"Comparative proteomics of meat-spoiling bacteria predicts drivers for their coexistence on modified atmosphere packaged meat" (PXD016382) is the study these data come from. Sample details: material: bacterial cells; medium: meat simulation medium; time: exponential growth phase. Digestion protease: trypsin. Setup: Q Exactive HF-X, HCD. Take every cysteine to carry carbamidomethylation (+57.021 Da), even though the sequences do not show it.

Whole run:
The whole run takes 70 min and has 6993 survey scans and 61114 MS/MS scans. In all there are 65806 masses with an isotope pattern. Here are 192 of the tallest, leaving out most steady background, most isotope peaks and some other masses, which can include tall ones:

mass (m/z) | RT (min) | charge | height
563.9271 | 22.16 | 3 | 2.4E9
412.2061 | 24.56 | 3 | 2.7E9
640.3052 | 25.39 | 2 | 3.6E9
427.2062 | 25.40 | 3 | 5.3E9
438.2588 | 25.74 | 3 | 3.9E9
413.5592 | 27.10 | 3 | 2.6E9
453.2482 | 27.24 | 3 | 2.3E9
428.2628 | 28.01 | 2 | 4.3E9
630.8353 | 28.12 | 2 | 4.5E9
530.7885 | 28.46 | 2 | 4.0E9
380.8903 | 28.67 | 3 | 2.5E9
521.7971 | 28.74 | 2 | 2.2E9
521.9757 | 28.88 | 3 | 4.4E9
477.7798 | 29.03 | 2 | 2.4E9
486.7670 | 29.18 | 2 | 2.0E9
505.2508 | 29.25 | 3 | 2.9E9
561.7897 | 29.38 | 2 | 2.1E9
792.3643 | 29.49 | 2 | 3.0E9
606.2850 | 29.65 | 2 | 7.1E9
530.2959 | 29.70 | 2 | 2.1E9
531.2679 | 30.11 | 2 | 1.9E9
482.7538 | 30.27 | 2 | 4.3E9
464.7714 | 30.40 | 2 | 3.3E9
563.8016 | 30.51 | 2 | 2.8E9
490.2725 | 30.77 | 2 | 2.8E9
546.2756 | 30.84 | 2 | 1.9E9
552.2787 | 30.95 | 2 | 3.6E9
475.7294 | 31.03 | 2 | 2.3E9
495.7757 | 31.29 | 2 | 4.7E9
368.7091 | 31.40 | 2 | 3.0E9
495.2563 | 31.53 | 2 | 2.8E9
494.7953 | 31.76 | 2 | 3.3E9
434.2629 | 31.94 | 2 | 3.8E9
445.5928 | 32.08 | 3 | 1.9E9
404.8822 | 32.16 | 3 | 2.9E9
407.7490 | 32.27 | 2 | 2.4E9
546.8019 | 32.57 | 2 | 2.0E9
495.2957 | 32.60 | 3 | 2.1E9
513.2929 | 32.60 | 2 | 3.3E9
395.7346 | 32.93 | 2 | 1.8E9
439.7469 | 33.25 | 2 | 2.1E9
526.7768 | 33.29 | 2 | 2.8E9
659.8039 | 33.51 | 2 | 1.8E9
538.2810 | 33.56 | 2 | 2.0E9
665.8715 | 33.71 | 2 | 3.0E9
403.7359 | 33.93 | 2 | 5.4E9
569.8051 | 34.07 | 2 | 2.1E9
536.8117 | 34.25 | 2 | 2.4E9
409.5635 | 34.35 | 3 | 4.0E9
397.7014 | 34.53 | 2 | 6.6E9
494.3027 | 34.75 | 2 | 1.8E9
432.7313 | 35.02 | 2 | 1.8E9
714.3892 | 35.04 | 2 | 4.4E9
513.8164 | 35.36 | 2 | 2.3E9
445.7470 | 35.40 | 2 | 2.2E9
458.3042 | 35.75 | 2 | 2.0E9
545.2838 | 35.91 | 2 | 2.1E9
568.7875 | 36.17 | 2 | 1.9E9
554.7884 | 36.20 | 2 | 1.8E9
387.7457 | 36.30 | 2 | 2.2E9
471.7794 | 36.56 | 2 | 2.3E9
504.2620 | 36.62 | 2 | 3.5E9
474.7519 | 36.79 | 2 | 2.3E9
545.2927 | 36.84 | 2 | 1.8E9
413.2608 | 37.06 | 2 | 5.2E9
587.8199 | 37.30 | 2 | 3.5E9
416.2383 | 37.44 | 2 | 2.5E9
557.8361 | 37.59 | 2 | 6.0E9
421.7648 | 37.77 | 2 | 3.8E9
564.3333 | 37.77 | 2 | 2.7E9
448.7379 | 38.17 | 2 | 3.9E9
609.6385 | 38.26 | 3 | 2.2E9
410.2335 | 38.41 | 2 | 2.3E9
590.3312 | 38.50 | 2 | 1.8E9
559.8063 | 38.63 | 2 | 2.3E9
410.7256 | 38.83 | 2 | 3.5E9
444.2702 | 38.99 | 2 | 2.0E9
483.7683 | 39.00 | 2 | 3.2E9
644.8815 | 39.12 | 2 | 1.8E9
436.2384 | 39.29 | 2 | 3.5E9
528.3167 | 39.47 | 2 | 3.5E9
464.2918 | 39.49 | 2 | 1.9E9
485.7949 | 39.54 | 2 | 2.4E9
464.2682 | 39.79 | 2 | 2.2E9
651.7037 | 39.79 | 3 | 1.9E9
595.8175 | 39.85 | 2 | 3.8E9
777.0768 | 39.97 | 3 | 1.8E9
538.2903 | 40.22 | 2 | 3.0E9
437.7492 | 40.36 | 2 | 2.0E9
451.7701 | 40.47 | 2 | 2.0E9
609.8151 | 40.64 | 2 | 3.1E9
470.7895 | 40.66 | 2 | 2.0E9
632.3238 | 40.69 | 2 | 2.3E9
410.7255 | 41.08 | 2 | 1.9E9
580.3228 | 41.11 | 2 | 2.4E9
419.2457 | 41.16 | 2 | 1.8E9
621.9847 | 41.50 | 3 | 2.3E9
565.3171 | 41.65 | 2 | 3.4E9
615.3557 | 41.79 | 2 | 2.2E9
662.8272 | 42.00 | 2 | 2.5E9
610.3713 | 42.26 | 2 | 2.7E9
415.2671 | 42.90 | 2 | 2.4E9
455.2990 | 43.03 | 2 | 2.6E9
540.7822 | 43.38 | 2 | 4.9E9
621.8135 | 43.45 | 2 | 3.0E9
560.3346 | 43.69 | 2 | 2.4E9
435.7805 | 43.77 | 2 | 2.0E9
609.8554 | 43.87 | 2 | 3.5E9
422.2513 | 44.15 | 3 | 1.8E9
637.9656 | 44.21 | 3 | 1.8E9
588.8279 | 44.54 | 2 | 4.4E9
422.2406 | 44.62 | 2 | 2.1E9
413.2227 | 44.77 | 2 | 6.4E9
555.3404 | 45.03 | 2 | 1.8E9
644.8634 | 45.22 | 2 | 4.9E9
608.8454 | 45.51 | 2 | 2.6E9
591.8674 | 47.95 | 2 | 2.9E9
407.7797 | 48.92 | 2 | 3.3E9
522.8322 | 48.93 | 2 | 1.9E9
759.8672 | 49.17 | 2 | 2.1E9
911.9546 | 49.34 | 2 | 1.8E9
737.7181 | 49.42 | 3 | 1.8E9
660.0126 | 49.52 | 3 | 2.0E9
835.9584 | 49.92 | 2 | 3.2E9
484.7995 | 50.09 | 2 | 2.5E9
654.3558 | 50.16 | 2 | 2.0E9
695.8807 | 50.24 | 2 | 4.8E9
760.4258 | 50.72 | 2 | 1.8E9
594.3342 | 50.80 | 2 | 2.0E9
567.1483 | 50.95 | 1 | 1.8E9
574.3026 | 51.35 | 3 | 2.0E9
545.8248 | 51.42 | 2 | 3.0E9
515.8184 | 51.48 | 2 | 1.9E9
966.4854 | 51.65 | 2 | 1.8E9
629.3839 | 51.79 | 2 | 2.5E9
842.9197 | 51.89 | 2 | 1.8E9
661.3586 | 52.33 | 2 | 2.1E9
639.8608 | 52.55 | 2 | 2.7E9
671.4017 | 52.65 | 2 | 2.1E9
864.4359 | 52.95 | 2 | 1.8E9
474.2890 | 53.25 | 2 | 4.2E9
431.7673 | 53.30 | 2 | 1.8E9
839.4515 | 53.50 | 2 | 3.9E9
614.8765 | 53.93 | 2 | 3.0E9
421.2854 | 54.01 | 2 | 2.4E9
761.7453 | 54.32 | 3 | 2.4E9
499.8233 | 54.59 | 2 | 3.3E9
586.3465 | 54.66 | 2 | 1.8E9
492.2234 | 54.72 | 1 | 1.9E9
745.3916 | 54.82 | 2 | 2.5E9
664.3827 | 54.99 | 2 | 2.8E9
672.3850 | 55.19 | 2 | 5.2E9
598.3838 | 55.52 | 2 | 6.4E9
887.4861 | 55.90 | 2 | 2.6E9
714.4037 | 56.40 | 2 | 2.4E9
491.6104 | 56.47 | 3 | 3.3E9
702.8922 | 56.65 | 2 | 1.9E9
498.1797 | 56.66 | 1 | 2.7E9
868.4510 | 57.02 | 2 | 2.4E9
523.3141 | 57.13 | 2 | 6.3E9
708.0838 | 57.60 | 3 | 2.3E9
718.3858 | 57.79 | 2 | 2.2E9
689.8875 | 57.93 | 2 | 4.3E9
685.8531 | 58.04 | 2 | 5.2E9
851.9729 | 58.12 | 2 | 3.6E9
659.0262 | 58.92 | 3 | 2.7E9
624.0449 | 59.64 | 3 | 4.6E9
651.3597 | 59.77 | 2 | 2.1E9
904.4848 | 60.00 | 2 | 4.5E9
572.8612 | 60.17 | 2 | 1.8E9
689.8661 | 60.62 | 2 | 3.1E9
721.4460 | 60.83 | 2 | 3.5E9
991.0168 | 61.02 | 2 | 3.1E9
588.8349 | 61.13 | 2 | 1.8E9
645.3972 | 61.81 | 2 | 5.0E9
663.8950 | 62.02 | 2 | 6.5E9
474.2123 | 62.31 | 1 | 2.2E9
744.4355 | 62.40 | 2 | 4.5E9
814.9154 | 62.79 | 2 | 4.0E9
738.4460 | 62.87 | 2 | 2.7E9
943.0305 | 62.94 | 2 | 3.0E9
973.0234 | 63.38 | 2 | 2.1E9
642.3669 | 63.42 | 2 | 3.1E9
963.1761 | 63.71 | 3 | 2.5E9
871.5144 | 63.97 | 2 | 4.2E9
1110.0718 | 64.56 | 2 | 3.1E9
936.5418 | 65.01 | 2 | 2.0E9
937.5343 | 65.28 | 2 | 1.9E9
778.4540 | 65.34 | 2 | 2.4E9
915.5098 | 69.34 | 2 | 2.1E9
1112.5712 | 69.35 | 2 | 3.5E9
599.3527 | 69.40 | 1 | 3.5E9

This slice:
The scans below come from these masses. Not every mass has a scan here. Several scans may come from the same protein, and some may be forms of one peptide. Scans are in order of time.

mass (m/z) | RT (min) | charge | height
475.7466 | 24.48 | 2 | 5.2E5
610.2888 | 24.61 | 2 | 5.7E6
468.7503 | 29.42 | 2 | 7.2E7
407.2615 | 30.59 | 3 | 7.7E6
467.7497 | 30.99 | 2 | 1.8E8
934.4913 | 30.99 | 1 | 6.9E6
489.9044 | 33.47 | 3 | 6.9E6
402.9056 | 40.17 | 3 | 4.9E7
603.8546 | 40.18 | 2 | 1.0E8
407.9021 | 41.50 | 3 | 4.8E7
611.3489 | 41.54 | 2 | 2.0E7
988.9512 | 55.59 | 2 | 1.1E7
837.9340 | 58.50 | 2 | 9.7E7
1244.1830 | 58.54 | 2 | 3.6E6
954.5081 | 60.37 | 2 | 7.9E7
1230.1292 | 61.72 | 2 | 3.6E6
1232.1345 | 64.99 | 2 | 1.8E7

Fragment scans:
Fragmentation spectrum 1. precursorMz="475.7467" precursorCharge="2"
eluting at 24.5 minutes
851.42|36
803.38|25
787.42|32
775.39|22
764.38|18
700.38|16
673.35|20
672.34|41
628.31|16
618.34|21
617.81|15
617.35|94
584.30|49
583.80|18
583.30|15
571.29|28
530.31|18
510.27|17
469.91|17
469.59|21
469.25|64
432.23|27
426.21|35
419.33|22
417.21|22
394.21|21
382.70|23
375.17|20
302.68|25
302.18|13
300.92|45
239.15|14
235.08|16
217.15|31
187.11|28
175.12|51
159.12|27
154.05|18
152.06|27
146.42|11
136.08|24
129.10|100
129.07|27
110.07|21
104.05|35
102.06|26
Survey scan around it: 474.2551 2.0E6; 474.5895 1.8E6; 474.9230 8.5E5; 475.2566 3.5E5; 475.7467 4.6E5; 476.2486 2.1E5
Leading candidate: VSM[Oxidation]SQNLR (99%)
Source protein: GTPase Der (der, A0A2R8A0H8)
What each peak is: {"imm(M)": 104.05, "a2": 159.12, "y1": 175.12, "b2": 187.11, "y6^2": 382.70, "y7-CH4SO^2": 394.21, "y7-H2O^2": 417.21, "y7^2": 426.21, "y4": 530.31, "y5": 617.35, "y6-CH4SO": 700.38, "y6": 764.38, "y7": 851.42}

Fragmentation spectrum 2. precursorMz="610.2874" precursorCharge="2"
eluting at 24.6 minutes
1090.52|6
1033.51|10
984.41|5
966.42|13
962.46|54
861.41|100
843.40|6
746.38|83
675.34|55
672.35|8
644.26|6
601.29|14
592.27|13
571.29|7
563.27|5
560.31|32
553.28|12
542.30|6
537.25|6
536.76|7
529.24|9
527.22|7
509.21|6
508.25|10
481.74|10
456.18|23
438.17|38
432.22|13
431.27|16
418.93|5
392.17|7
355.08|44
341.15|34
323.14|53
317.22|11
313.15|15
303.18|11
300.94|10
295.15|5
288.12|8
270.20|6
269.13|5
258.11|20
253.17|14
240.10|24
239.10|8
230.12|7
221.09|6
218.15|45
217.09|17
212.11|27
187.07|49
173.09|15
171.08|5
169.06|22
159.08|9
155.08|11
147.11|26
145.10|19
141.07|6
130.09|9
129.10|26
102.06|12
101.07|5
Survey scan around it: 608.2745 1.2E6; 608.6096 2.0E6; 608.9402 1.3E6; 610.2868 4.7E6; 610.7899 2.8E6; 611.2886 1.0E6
Leading candidate: EGATDADENVAK (99%)
Source protein: GTPase Der (der, A0A2R8A0H8)
What each peak is: {"a1": 102.06, "y1-H2O": 129.10, "y1-NH3": 130.09, "internal AT-CO": 145.10, "y1": 147.11, "internal AT-H2O": 155.08, "a2": 159.08, "b2-H2O": 169.06, "internal AT": 173.09, "b2": 187.07, "internal TD": 217.09, "y2": 218.15, "a3": 230.12, "b3-H2O": 240.10, "b3": 258.11, "internal ATD": 288.12, "y3": 317.22, "b4-H2O": 341.15, "y4": 431.27, "b5-H2O": 456.18, "y9^2": 481.74, "y10-H2O^2": 508.25, "b6-H2O": 527.22, "y11-H2O^2": 536.76, "y11-NH3^2": 537.25, "y5-H2O": 542.30, "y5": 560.31, "y6": 675.34, "y7": 746.38, "y8-H2O": 843.40, "y8": 861.41, "y9": 962.46, "b10-H2O": 984.41, "y11": 1090.52}

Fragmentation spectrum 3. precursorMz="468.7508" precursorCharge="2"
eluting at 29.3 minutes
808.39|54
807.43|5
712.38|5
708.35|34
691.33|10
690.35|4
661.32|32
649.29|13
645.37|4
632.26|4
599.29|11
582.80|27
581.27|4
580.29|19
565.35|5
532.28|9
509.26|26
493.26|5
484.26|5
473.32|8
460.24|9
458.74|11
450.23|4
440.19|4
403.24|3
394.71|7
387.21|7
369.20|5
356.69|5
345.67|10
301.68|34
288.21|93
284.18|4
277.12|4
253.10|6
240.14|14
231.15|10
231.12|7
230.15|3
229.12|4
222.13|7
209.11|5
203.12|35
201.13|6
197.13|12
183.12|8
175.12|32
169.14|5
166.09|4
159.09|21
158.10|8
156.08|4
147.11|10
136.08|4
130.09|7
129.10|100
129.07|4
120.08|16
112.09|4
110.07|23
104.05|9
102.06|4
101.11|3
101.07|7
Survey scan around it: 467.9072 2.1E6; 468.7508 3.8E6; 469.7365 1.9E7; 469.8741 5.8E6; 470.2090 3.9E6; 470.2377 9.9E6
Leading candidate: KFEEDIR (99%)
Source protein: GTPase Der (der, A0A2R8A0H8)
What each peak is: {"a1": 101.11, "imm(E)": 102.06, "imm(R-NH3)": 112.09, "imm(F)": 120.08, "y1": 175.12, "y2": 288.21, "b3-H2O": 387.21, "y3": 403.24, "parent-NH3^2": 460.24, "y4": 532.28, "b5": 649.29, "y5": 661.32, "y6": 808.39}
Likely interfering peptide: MVQSGNFR, charge 2, m/z 469.74; its peaks: b2 231.12, y4 493.26, y5 580.29, y6 708.35, y7 807.43

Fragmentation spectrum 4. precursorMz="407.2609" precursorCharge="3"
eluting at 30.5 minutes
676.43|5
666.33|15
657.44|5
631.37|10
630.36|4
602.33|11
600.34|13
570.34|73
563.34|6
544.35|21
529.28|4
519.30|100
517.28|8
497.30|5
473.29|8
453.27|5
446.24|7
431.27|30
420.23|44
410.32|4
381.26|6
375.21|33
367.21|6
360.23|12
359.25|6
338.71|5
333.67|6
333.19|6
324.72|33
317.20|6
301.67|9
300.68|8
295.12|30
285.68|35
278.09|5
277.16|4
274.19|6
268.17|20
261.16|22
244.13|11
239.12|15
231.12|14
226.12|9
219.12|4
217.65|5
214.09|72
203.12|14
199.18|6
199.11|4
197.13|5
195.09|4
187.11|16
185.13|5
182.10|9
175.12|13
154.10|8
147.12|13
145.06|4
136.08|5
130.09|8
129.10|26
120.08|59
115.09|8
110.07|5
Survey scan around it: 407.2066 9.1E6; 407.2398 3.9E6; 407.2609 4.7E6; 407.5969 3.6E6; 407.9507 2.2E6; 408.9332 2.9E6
Leading candidate: THKPVLLAVNK (99%)
Source protein: GTPase Der (der, A0A2R8A0H8)
What each peak is: {"imm(H)": 110.07, "y1-H2O": 129.10, "y1-NH3": 130.09, "y1": 147.12, "b2": 239.12, "y2-NH3": 244.13, "y2": 261.16, "b6^2": 338.71, "y3": 360.23, "b3": 367.21, "y4": 431.27, "y5": 544.35, "b5": 563.34, "y6": 657.44, "b6": 676.43}
Likely interfering peptide: FM[Oxidation]VSTGR, charge 2, m/z 407.21; its peaks: y1 175.12, b2 295.12, y3 333.19, y4 420.23, y5 519.30, y6 666.33

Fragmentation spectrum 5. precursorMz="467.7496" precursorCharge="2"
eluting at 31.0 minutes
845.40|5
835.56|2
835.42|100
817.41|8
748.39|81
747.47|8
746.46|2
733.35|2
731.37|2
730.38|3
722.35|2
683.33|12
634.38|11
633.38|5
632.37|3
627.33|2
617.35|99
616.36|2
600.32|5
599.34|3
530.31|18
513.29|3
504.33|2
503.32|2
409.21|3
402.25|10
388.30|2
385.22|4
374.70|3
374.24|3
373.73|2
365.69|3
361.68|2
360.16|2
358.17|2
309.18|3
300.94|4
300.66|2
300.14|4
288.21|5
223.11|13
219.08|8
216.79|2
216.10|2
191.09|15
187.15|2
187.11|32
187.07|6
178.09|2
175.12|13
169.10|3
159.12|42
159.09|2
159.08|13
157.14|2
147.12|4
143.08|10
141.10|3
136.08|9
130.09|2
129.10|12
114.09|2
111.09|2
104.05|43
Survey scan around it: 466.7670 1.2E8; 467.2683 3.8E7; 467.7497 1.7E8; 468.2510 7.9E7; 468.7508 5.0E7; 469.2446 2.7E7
Compared with scan 1, the neutral mass is about 15.99 Da lighter. Recurring here: scan 1's b2, y1, y4 and y5. Moved by the same mass, divided by the ion's charge: that scan's y6 to 748.39, y6^2 to 374.70, y7 to 835.42.
Leading candidate: VSMSQNLR (99%)
Source protein: GTPase Der (der, A0A2R8A0H8)
What each peak is: {"imm(M)": 104.05, "a2": 159.12, "b2-H2O": 169.10, "y1": 175.12, "b2": 187.11, "internal SM-CO": 191.09, "internal SQ": 216.10, "internal SM": 219.08, "y2": 288.21, "b3-H2O": 300.14, "y5-NH3^2": 300.66, "y5^2": 309.18, "y6-H2O^2": 365.69, "y6^2": 374.70, "y3-NH3": 385.22, "y3": 402.25, "y7-H2O^2": 409.21, "y4-NH3": 513.29, "y4": 530.31, "y5-H2O": 599.34, "y5-NH3": 600.32, "y5": 617.35, "y6-H2O": 730.38, "y6-NH3": 731.37, "y6": 748.39, "y7-H2O": 817.41, "y7": 835.42}

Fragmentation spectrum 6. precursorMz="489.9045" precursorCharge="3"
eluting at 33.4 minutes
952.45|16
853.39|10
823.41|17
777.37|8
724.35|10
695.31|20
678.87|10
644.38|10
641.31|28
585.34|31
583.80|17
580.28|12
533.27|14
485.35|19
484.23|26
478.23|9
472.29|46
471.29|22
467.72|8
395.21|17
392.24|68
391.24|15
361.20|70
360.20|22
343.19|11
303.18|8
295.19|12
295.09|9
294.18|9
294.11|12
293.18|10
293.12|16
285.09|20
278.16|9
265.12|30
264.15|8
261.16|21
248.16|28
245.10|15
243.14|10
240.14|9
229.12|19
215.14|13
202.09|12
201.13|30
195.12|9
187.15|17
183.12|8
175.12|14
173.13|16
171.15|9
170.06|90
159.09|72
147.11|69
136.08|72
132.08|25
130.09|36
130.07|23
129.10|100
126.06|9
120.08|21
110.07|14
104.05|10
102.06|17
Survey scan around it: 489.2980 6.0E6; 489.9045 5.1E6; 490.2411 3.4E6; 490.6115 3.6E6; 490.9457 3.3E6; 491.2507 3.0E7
Leading candidate: WDTLEKDNSTMK (99%)
Source protein: GTPase Der (der, A0A2R8A0H8)
What each peak is: {"imm(E)": 102.06, "imm(M)": 104.05, "y1-H2O": 129.10, "y1-NH3": 130.09, "y1": 147.11, "imm(W)": 159.09, "y2": 278.16, "y8-H2O^2": 467.72, "internal TLEK": 472.29, "parent-NH3^3": 484.23, "y9^2": 533.27, "y5": 580.28, "y10^2": 583.80, "y11^2": 641.31, "y6": 695.31, "y7": 823.41, "y8": 952.45}

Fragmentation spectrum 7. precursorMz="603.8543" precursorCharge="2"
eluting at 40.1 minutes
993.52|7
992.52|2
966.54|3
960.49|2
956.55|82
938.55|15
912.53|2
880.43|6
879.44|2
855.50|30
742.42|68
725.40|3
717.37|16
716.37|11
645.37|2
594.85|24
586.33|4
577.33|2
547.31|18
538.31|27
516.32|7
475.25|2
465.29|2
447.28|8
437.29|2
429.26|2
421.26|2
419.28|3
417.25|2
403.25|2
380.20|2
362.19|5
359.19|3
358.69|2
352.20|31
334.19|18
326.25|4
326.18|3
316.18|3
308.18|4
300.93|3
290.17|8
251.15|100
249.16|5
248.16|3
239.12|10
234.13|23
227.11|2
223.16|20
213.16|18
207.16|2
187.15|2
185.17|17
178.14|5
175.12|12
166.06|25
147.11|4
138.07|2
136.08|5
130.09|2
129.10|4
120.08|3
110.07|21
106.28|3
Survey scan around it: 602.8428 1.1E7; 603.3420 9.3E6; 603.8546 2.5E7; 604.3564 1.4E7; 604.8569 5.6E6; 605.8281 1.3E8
Leading candidate: LHTLPEVIER (99%)
Source protein: GTPase Der (der, A0A2R8A0H8)
What each peak is: {"imm(H)": 110.07, "y1": 175.12, "a2": 223.16, "internal PE": 227.11, "internal HT": 239.12, "b2": 251.15, "internal PEV": 326.18, "b3-H2O": 334.19, "b3": 352.20, "y3": 417.25, "a4": 437.29, "b4-H2O": 447.28, "b4": 465.29, "y4": 516.32, "y9-H2O^2": 538.31, "y9^2": 547.31, "parent-H2O^2": 594.85, "y5": 645.37, "y6-NH3": 725.40, "y6": 742.42, "y7": 855.50, "y8-H2O": 938.55, "y8": 956.55}
Likely interfering peptide: LVLYPNEQTK, charge 2, m/z 602.84; its peaks: y1 147.11, b2 213.16, y2 248.16, b3 326.25, y6 716.37, y7 879.44, y8 992.52

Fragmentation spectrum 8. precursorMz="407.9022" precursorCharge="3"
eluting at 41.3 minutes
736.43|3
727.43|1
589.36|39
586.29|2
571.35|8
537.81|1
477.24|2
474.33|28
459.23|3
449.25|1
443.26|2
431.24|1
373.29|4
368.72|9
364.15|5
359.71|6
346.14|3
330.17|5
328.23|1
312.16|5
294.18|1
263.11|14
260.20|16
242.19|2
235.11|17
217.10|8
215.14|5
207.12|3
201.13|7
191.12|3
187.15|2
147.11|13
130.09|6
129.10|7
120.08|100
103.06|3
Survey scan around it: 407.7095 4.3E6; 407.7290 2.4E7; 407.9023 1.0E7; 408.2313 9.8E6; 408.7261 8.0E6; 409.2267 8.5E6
Leading candidate: FSFIGRPNVGK (90%)
Source protein: GTPase Der (der, A0A2R8A0H8)
What each peak is: {"imm(F)": 120.08, "y1-NH3": 130.09, "y1": 147.11, "a2": 207.12, "b2-H2O": 217.10, "b2": 235.11, "b4-H2O": 477.24, "y10^2": 537.81, "y7": 727.43}

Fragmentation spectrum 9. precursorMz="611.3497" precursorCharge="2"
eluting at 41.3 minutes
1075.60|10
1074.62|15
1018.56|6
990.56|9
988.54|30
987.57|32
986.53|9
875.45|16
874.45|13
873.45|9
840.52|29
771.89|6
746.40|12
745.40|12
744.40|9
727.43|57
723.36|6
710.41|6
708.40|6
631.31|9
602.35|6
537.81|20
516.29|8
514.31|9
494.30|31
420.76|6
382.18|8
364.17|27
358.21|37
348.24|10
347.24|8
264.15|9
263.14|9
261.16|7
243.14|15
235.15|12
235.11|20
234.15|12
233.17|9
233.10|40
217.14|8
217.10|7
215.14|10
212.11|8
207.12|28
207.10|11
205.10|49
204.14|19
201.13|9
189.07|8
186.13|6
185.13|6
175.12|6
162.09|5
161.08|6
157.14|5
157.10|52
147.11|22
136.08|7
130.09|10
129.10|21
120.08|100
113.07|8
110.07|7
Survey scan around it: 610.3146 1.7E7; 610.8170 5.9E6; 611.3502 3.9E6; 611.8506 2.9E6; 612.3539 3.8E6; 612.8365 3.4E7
The same neutral mass as scan 8, in a different charge state and at about the same time. Recurring here: scan 8's b2, y1, y7 and y10^2.
Leading candidate: FSFIGRPNVGK (99%)
Source protein: GTPase Der (der, A0A2R8A0H8)
What each peak is: {"imm(F)": 120.08, "y1-H2O": 129.10, "y1-NH3": 130.09, "y1": 147.11, "internal VG": 157.10, "y2-H2O": 186.13, "y2": 204.14, "a2": 207.12, "internal PN": 212.11, "b2-H2O": 217.10, "b2": 235.11, "b3-H2O": 364.17, "b3": 382.18, "y8^2": 420.76, "y9^2": 494.30, "y10^2": 537.81, "parent-H2O^2": 602.35, "b6": 708.40, "y7-NH3": 710.41, "y7": 727.43, "y8": 840.52, "a9": 990.56, "b9": 1018.56, "y10": 1074.62}
Likely interfering peptide: TMIELDGTPNK, charge 2, m/z 609.81; its peaks: b2 233.10, y2 261.16, y3 358.21, y5 516.29, y6 631.31, y7 744.40, y8 873.45, y9 986.53

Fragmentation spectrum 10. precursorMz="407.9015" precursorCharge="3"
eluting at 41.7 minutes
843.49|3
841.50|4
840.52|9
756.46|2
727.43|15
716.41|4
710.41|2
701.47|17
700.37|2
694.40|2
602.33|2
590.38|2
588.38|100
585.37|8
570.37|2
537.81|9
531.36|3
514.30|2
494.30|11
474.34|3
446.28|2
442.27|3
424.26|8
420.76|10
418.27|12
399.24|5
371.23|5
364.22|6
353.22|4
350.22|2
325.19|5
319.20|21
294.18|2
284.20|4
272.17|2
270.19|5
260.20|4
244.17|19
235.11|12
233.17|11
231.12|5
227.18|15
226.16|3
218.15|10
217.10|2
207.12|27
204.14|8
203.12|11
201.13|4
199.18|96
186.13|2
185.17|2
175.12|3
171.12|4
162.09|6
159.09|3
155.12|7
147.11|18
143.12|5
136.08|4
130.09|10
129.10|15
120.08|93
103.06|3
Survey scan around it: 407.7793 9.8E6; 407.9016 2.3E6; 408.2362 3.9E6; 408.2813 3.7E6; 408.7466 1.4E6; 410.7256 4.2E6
The same precursor as scan 8 and at about the same time. The peaks in common include that scan's b2, y1, y7 and y10^2.
Leading candidate: FSFIGRPNVGK (99%)
Source protein: GTPase Der (der, A0A2R8A0H8)
What each peak is: {"imm(F)": 120.08, "y1-H2O": 129.10, "y1-NH3": 130.09, "y1": 147.11, "y2-H2O": 186.13, "y2": 204.14, "a2": 207.12, "b2-H2O": 217.10, "b2": 235.11, "y7^2": 364.22, "y4-H2O": 399.24, "y8^2": 420.76, "y9^2": 494.30, "y5": 514.30, "y10^2": 537.81, "y7-NH3": 710.41, "y7": 727.43, "y8": 840.52}

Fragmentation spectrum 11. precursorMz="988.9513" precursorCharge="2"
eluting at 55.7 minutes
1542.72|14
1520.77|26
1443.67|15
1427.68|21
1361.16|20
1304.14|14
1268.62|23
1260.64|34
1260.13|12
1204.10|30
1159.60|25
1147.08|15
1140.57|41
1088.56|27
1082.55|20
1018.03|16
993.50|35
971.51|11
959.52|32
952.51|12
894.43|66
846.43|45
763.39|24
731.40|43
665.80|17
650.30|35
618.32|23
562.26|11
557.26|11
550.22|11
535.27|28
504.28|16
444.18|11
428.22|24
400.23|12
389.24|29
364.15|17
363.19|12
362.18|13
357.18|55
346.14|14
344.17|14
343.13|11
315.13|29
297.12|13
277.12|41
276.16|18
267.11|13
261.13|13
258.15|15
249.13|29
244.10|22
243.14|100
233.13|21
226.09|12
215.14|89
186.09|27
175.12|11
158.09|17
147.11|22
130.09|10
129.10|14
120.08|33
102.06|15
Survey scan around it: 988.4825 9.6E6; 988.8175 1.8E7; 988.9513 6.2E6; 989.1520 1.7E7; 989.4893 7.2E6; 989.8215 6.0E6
Leading candidate: FESADGTEFVMIDTAGMR (99%)
Source protein: GTPase Der (der, A0A2R8A0H8)
What each peak is: {"imm(E)": 102.06, "imm(F)": 120.08, "y1-NH3": 158.09, "y1": 175.12, "internal ADG": 244.10, "a2": 249.13, "b2": 277.12, "b3-H2O": 346.14, "y3": 363.19, "b3": 364.15, "y5": 535.27, "b5": 550.22, "y6": 650.30, "y7": 763.39, "y8": 894.43, "y9": 993.50, "y10": 1140.57, "y13": 1427.68, "y14": 1542.72}

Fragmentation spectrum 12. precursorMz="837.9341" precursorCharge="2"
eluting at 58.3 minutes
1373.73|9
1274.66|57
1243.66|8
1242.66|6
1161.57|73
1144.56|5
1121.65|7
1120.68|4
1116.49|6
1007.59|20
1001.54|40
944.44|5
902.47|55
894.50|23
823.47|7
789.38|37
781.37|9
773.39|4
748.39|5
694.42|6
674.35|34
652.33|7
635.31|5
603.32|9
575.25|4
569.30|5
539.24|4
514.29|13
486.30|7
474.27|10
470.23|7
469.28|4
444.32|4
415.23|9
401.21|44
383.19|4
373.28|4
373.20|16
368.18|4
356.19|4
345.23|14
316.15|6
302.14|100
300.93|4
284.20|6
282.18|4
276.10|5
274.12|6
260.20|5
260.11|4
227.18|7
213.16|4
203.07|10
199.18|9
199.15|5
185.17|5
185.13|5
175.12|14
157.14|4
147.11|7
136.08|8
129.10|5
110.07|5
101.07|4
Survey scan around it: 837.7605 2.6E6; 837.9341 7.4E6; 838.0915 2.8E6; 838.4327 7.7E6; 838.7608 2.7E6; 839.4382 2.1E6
Leading candidate: SDVVLCVLDAEEGIR (99%)
Source protein: GTPase Der (der, A0A2R8A0H8)
What each peak is: {"y1": 175.12, "internal VL-CO": 185.17, "internal VV": 199.15, "b2": 203.07, "internal VL": 213.16, "internal CV": 260.11, "internal LC": 274.12, "b3": 302.14, "y3": 345.23, "b4-H2O": 383.19, "b4": 401.21, "y4": 474.27, "a5": 486.30, "b5": 514.29, "y5": 603.32, "y6": 674.35, "b7": 773.39, "y7": 789.38, "y8": 902.47, "y9": 1001.54, "y10": 1161.57, "y11": 1274.66, "y12": 1373.73}
Likely interfering peptide: MVHNGIEYGDM[Oxidation]QLIAESYALLK, charge 3, m/z 837.76; its peaks: y1 147.11, y2 260.20, b3 368.18, y4 444.32, b5 539.24, b6 652.33, y6 694.42, b7 781.37, y7 823.47, y8 894.50, b8 944.44, y9 1007.59, b10 1116.49, y10 1120.68

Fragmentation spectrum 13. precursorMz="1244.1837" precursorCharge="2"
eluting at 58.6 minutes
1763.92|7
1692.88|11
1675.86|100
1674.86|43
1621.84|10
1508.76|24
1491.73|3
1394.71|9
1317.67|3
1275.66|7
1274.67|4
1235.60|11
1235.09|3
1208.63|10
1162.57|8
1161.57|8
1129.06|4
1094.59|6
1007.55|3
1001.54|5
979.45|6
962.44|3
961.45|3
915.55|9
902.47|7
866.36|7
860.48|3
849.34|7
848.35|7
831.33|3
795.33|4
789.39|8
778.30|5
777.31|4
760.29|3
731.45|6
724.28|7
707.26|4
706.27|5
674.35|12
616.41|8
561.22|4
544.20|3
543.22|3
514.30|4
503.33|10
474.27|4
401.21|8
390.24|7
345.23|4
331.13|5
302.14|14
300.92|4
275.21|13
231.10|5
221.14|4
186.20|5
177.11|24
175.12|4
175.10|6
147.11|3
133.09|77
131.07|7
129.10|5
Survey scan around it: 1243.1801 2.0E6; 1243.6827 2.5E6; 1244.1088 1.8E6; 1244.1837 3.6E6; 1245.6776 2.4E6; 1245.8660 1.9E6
Leading candidate: ALRAIERSDVVLCVLDAEEGIR with an M+3 precursor (90%)
Source protein: GTPase Der (der, A0A2R8A0H8)
What each peak is: {"y1": 175.12, "y3": 345.23, "y4": 474.27, "y6": 674.35, "y7": 789.39, "y8": 902.47, "y9": 1001.54, "b10-NH3": 1094.59, "y10": 1161.57, "y10 13C": 1162.57, "y11": 1274.67, "y15": 1674.86, "y15 13C": 1675.86}

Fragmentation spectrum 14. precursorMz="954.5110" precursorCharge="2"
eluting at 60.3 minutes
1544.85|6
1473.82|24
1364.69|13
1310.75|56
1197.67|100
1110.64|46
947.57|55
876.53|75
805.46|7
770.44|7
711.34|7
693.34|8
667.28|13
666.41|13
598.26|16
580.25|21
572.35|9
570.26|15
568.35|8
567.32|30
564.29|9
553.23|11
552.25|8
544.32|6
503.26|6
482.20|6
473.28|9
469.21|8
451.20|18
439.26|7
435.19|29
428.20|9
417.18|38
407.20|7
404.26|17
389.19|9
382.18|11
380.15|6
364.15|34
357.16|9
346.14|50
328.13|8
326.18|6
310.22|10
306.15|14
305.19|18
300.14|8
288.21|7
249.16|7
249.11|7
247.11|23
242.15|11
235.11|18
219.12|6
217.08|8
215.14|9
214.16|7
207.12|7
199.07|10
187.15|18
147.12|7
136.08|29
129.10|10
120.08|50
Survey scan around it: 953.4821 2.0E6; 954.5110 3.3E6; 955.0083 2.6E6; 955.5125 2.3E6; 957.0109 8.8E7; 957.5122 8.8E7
Leading candidate: ESFAYLSYAPIVYVSAK (99%)
Source protein: GTPase Der (der, A0A2R8A0H8)
What each peak is: {"imm(F)": 120.08, "y1-H2O": 129.10, "imm(Y)": 136.08, "y1": 147.12, "b2-H2O": 199.07, "internal SF-CO": 207.12, "b2": 217.08, "internal FA": 219.12, "internal SF": 235.11, "y3": 305.19, "internal SFA": 306.15, "internal PIV": 310.22, "b3-H2O": 346.14, "b3": 364.15, "internal FAY": 382.18, "y4": 404.26, "a4": 407.20, "b4-H2O": 417.18, "b4": 435.19, "internal SFAY": 469.21, "internal PIVY": 473.28, "y5": 567.32, "a5": 570.26, "internal PIVYV": 572.35, "b5-H2O": 580.25, "b5": 598.26, "b6-H2O": 693.34, "b6": 711.34, "y8": 876.53, "y9": 947.57, "y10": 1110.64, "y11": 1197.67, "y12": 1310.75, "y13": 1473.82, "y14": 1544.85}

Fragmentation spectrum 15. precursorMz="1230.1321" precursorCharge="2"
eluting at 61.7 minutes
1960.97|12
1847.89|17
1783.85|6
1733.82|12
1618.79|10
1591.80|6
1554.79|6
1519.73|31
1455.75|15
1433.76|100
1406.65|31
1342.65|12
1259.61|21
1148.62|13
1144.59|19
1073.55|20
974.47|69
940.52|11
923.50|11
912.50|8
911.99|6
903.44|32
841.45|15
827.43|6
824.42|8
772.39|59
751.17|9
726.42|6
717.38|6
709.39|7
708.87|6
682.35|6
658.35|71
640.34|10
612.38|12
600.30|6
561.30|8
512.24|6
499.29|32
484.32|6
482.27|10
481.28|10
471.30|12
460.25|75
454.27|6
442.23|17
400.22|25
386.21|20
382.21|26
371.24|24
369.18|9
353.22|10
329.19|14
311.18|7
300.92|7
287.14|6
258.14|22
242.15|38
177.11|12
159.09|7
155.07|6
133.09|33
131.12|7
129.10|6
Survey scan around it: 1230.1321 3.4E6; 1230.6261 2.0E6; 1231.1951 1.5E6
Leading candidate: IQSAVLNDVIM[Oxidation]DAVAMNPTPTDK (99%)
Source protein: GTPase Der (der, A0A2R8A0H8)
What each peak is: {"y1-H2O": 129.10, "b2": 242.15, "internal QSA": 287.14, "b3-H2O": 311.18, "b3": 329.19, "internal SAVL": 371.24, "b4-H2O": 382.21, "internal QSAV": 386.21, "b4": 400.22, "y4-H2O": 442.23, "y4": 460.25, "a5": 471.30, "b5-H2O": 481.28, "b5-NH3": 482.27, "b5": 499.29, "internal PTPTD": 512.24, "y5": 561.30, "b6": 612.38, "y6-H2O": 640.34, "y6": 658.35, "b7-NH3": 709.39, "b7": 726.42, "y7": 772.39, "b8": 841.45, "y8": 903.44, "b9-NH3": 923.50, "b9": 940.52, "y9": 974.47, "y10": 1073.55, "y11": 1144.59, "y12": 1259.61, "y13-CH4SO": 1342.65, "y13": 1406.65, "y14": 1519.73, "y16": 1733.82, "y17": 1847.89, "y18": 1960.97}

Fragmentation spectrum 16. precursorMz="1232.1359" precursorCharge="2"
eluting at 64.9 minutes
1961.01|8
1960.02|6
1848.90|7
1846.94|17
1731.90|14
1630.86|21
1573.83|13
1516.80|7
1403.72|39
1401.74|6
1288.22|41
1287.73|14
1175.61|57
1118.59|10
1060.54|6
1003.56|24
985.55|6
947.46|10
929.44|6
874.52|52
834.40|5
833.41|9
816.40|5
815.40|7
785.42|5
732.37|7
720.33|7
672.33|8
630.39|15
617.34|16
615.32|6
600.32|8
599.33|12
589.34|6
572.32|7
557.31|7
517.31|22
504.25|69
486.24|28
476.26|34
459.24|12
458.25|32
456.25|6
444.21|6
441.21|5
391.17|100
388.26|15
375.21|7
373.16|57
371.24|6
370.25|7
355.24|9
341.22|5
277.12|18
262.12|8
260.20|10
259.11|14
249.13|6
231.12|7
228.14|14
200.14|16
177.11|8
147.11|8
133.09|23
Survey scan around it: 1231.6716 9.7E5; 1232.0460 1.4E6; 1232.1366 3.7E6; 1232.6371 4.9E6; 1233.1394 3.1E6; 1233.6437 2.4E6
Leading candidate: EFNIIDTGGIDIGDEPFLEQIK (99%)
Source protein: GTPase Der (der, A0A2R8A0H8)
What each peak is: {"y1": 147.11, "internal NI-CO": 200.14, "internal NI": 228.14, "a2": 249.13, "b2-H2O": 259.11, "y2": 260.20, "internal FN": 262.12, "b2": 277.12, "internal NII": 341.22, "y3-H2O": 370.25, "b3-H2O": 373.16, "internal FNI": 375.21, "y3": 388.26, "b3": 391.17, "internal NIID": 456.25, "a4": 476.26, "b4-H2O": 486.24, "b4": 504.25, "y4": 517.31, "a5": 589.34, "b5-H2O": 599.33, "internal PFLEQ": 615.32, "b5": 617.34, "y5": 630.39, "b6": 732.37, "b7-H2O": 815.40, "b7-NH3": 816.40, "b7": 833.41, "y7": 874.52, "b9": 947.46, "y8-H2O": 985.55, "y8": 1003.56, "b10": 1060.54, "y9": 1118.59, "y10": 1175.61, "y12": 1403.72, "y13": 1516.80, "y14": 1573.83, "y15": 1630.86, "y16": 1731.90, "y17": 1846.94, "y18": 1960.02, "y18 13C": 1961.01}

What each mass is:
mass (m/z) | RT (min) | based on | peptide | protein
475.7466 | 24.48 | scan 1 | VSM[Oxidation]SQNLR | der
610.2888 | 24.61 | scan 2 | EGATDADENVAK | der
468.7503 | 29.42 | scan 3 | KFEEDIR | der
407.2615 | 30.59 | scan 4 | THKPVLLAVNK | der
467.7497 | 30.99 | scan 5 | VSMSQNLR | der
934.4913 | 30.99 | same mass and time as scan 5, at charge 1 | VSMSQNLR | der
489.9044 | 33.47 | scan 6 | WDTLEKDNSTMK | der
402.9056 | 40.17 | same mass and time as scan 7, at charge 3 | LHTLPEVIER | der
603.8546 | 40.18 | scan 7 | LHTLPEVIER | der
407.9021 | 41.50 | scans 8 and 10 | FSFIGRPNVGK | der
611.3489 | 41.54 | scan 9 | FSFIGRPNVGK | der
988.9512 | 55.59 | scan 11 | FESADGTEFVMIDTAGMR | der
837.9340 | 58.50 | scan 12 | SDVVLCVLDAEEGIR | der
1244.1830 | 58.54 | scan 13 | ALRAIERSDVVLCVLDAEEGIR with an M+3 precursor | der
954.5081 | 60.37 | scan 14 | ESFAYLSYAPIVYVSAK | der
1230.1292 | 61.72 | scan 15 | IQSAVLNDVIM[Oxidation]DAVAMNPTPTDK | der
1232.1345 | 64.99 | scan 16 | EFNIIDTGGIDIGDEPFLEQIK | der

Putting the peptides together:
- Scans 1, 2, 3, 4, 5, 6, 7, 8, 9, 10, 11, 12, 13, 14, 15 and 16: 13 peptides of GTPase Der (der, A0A2R8A0H8). These scans cover residues 52-73, 94-105, 110-120, 178-188, 218-235, 252-273, 297-332 and 337-377 of its 437 residues.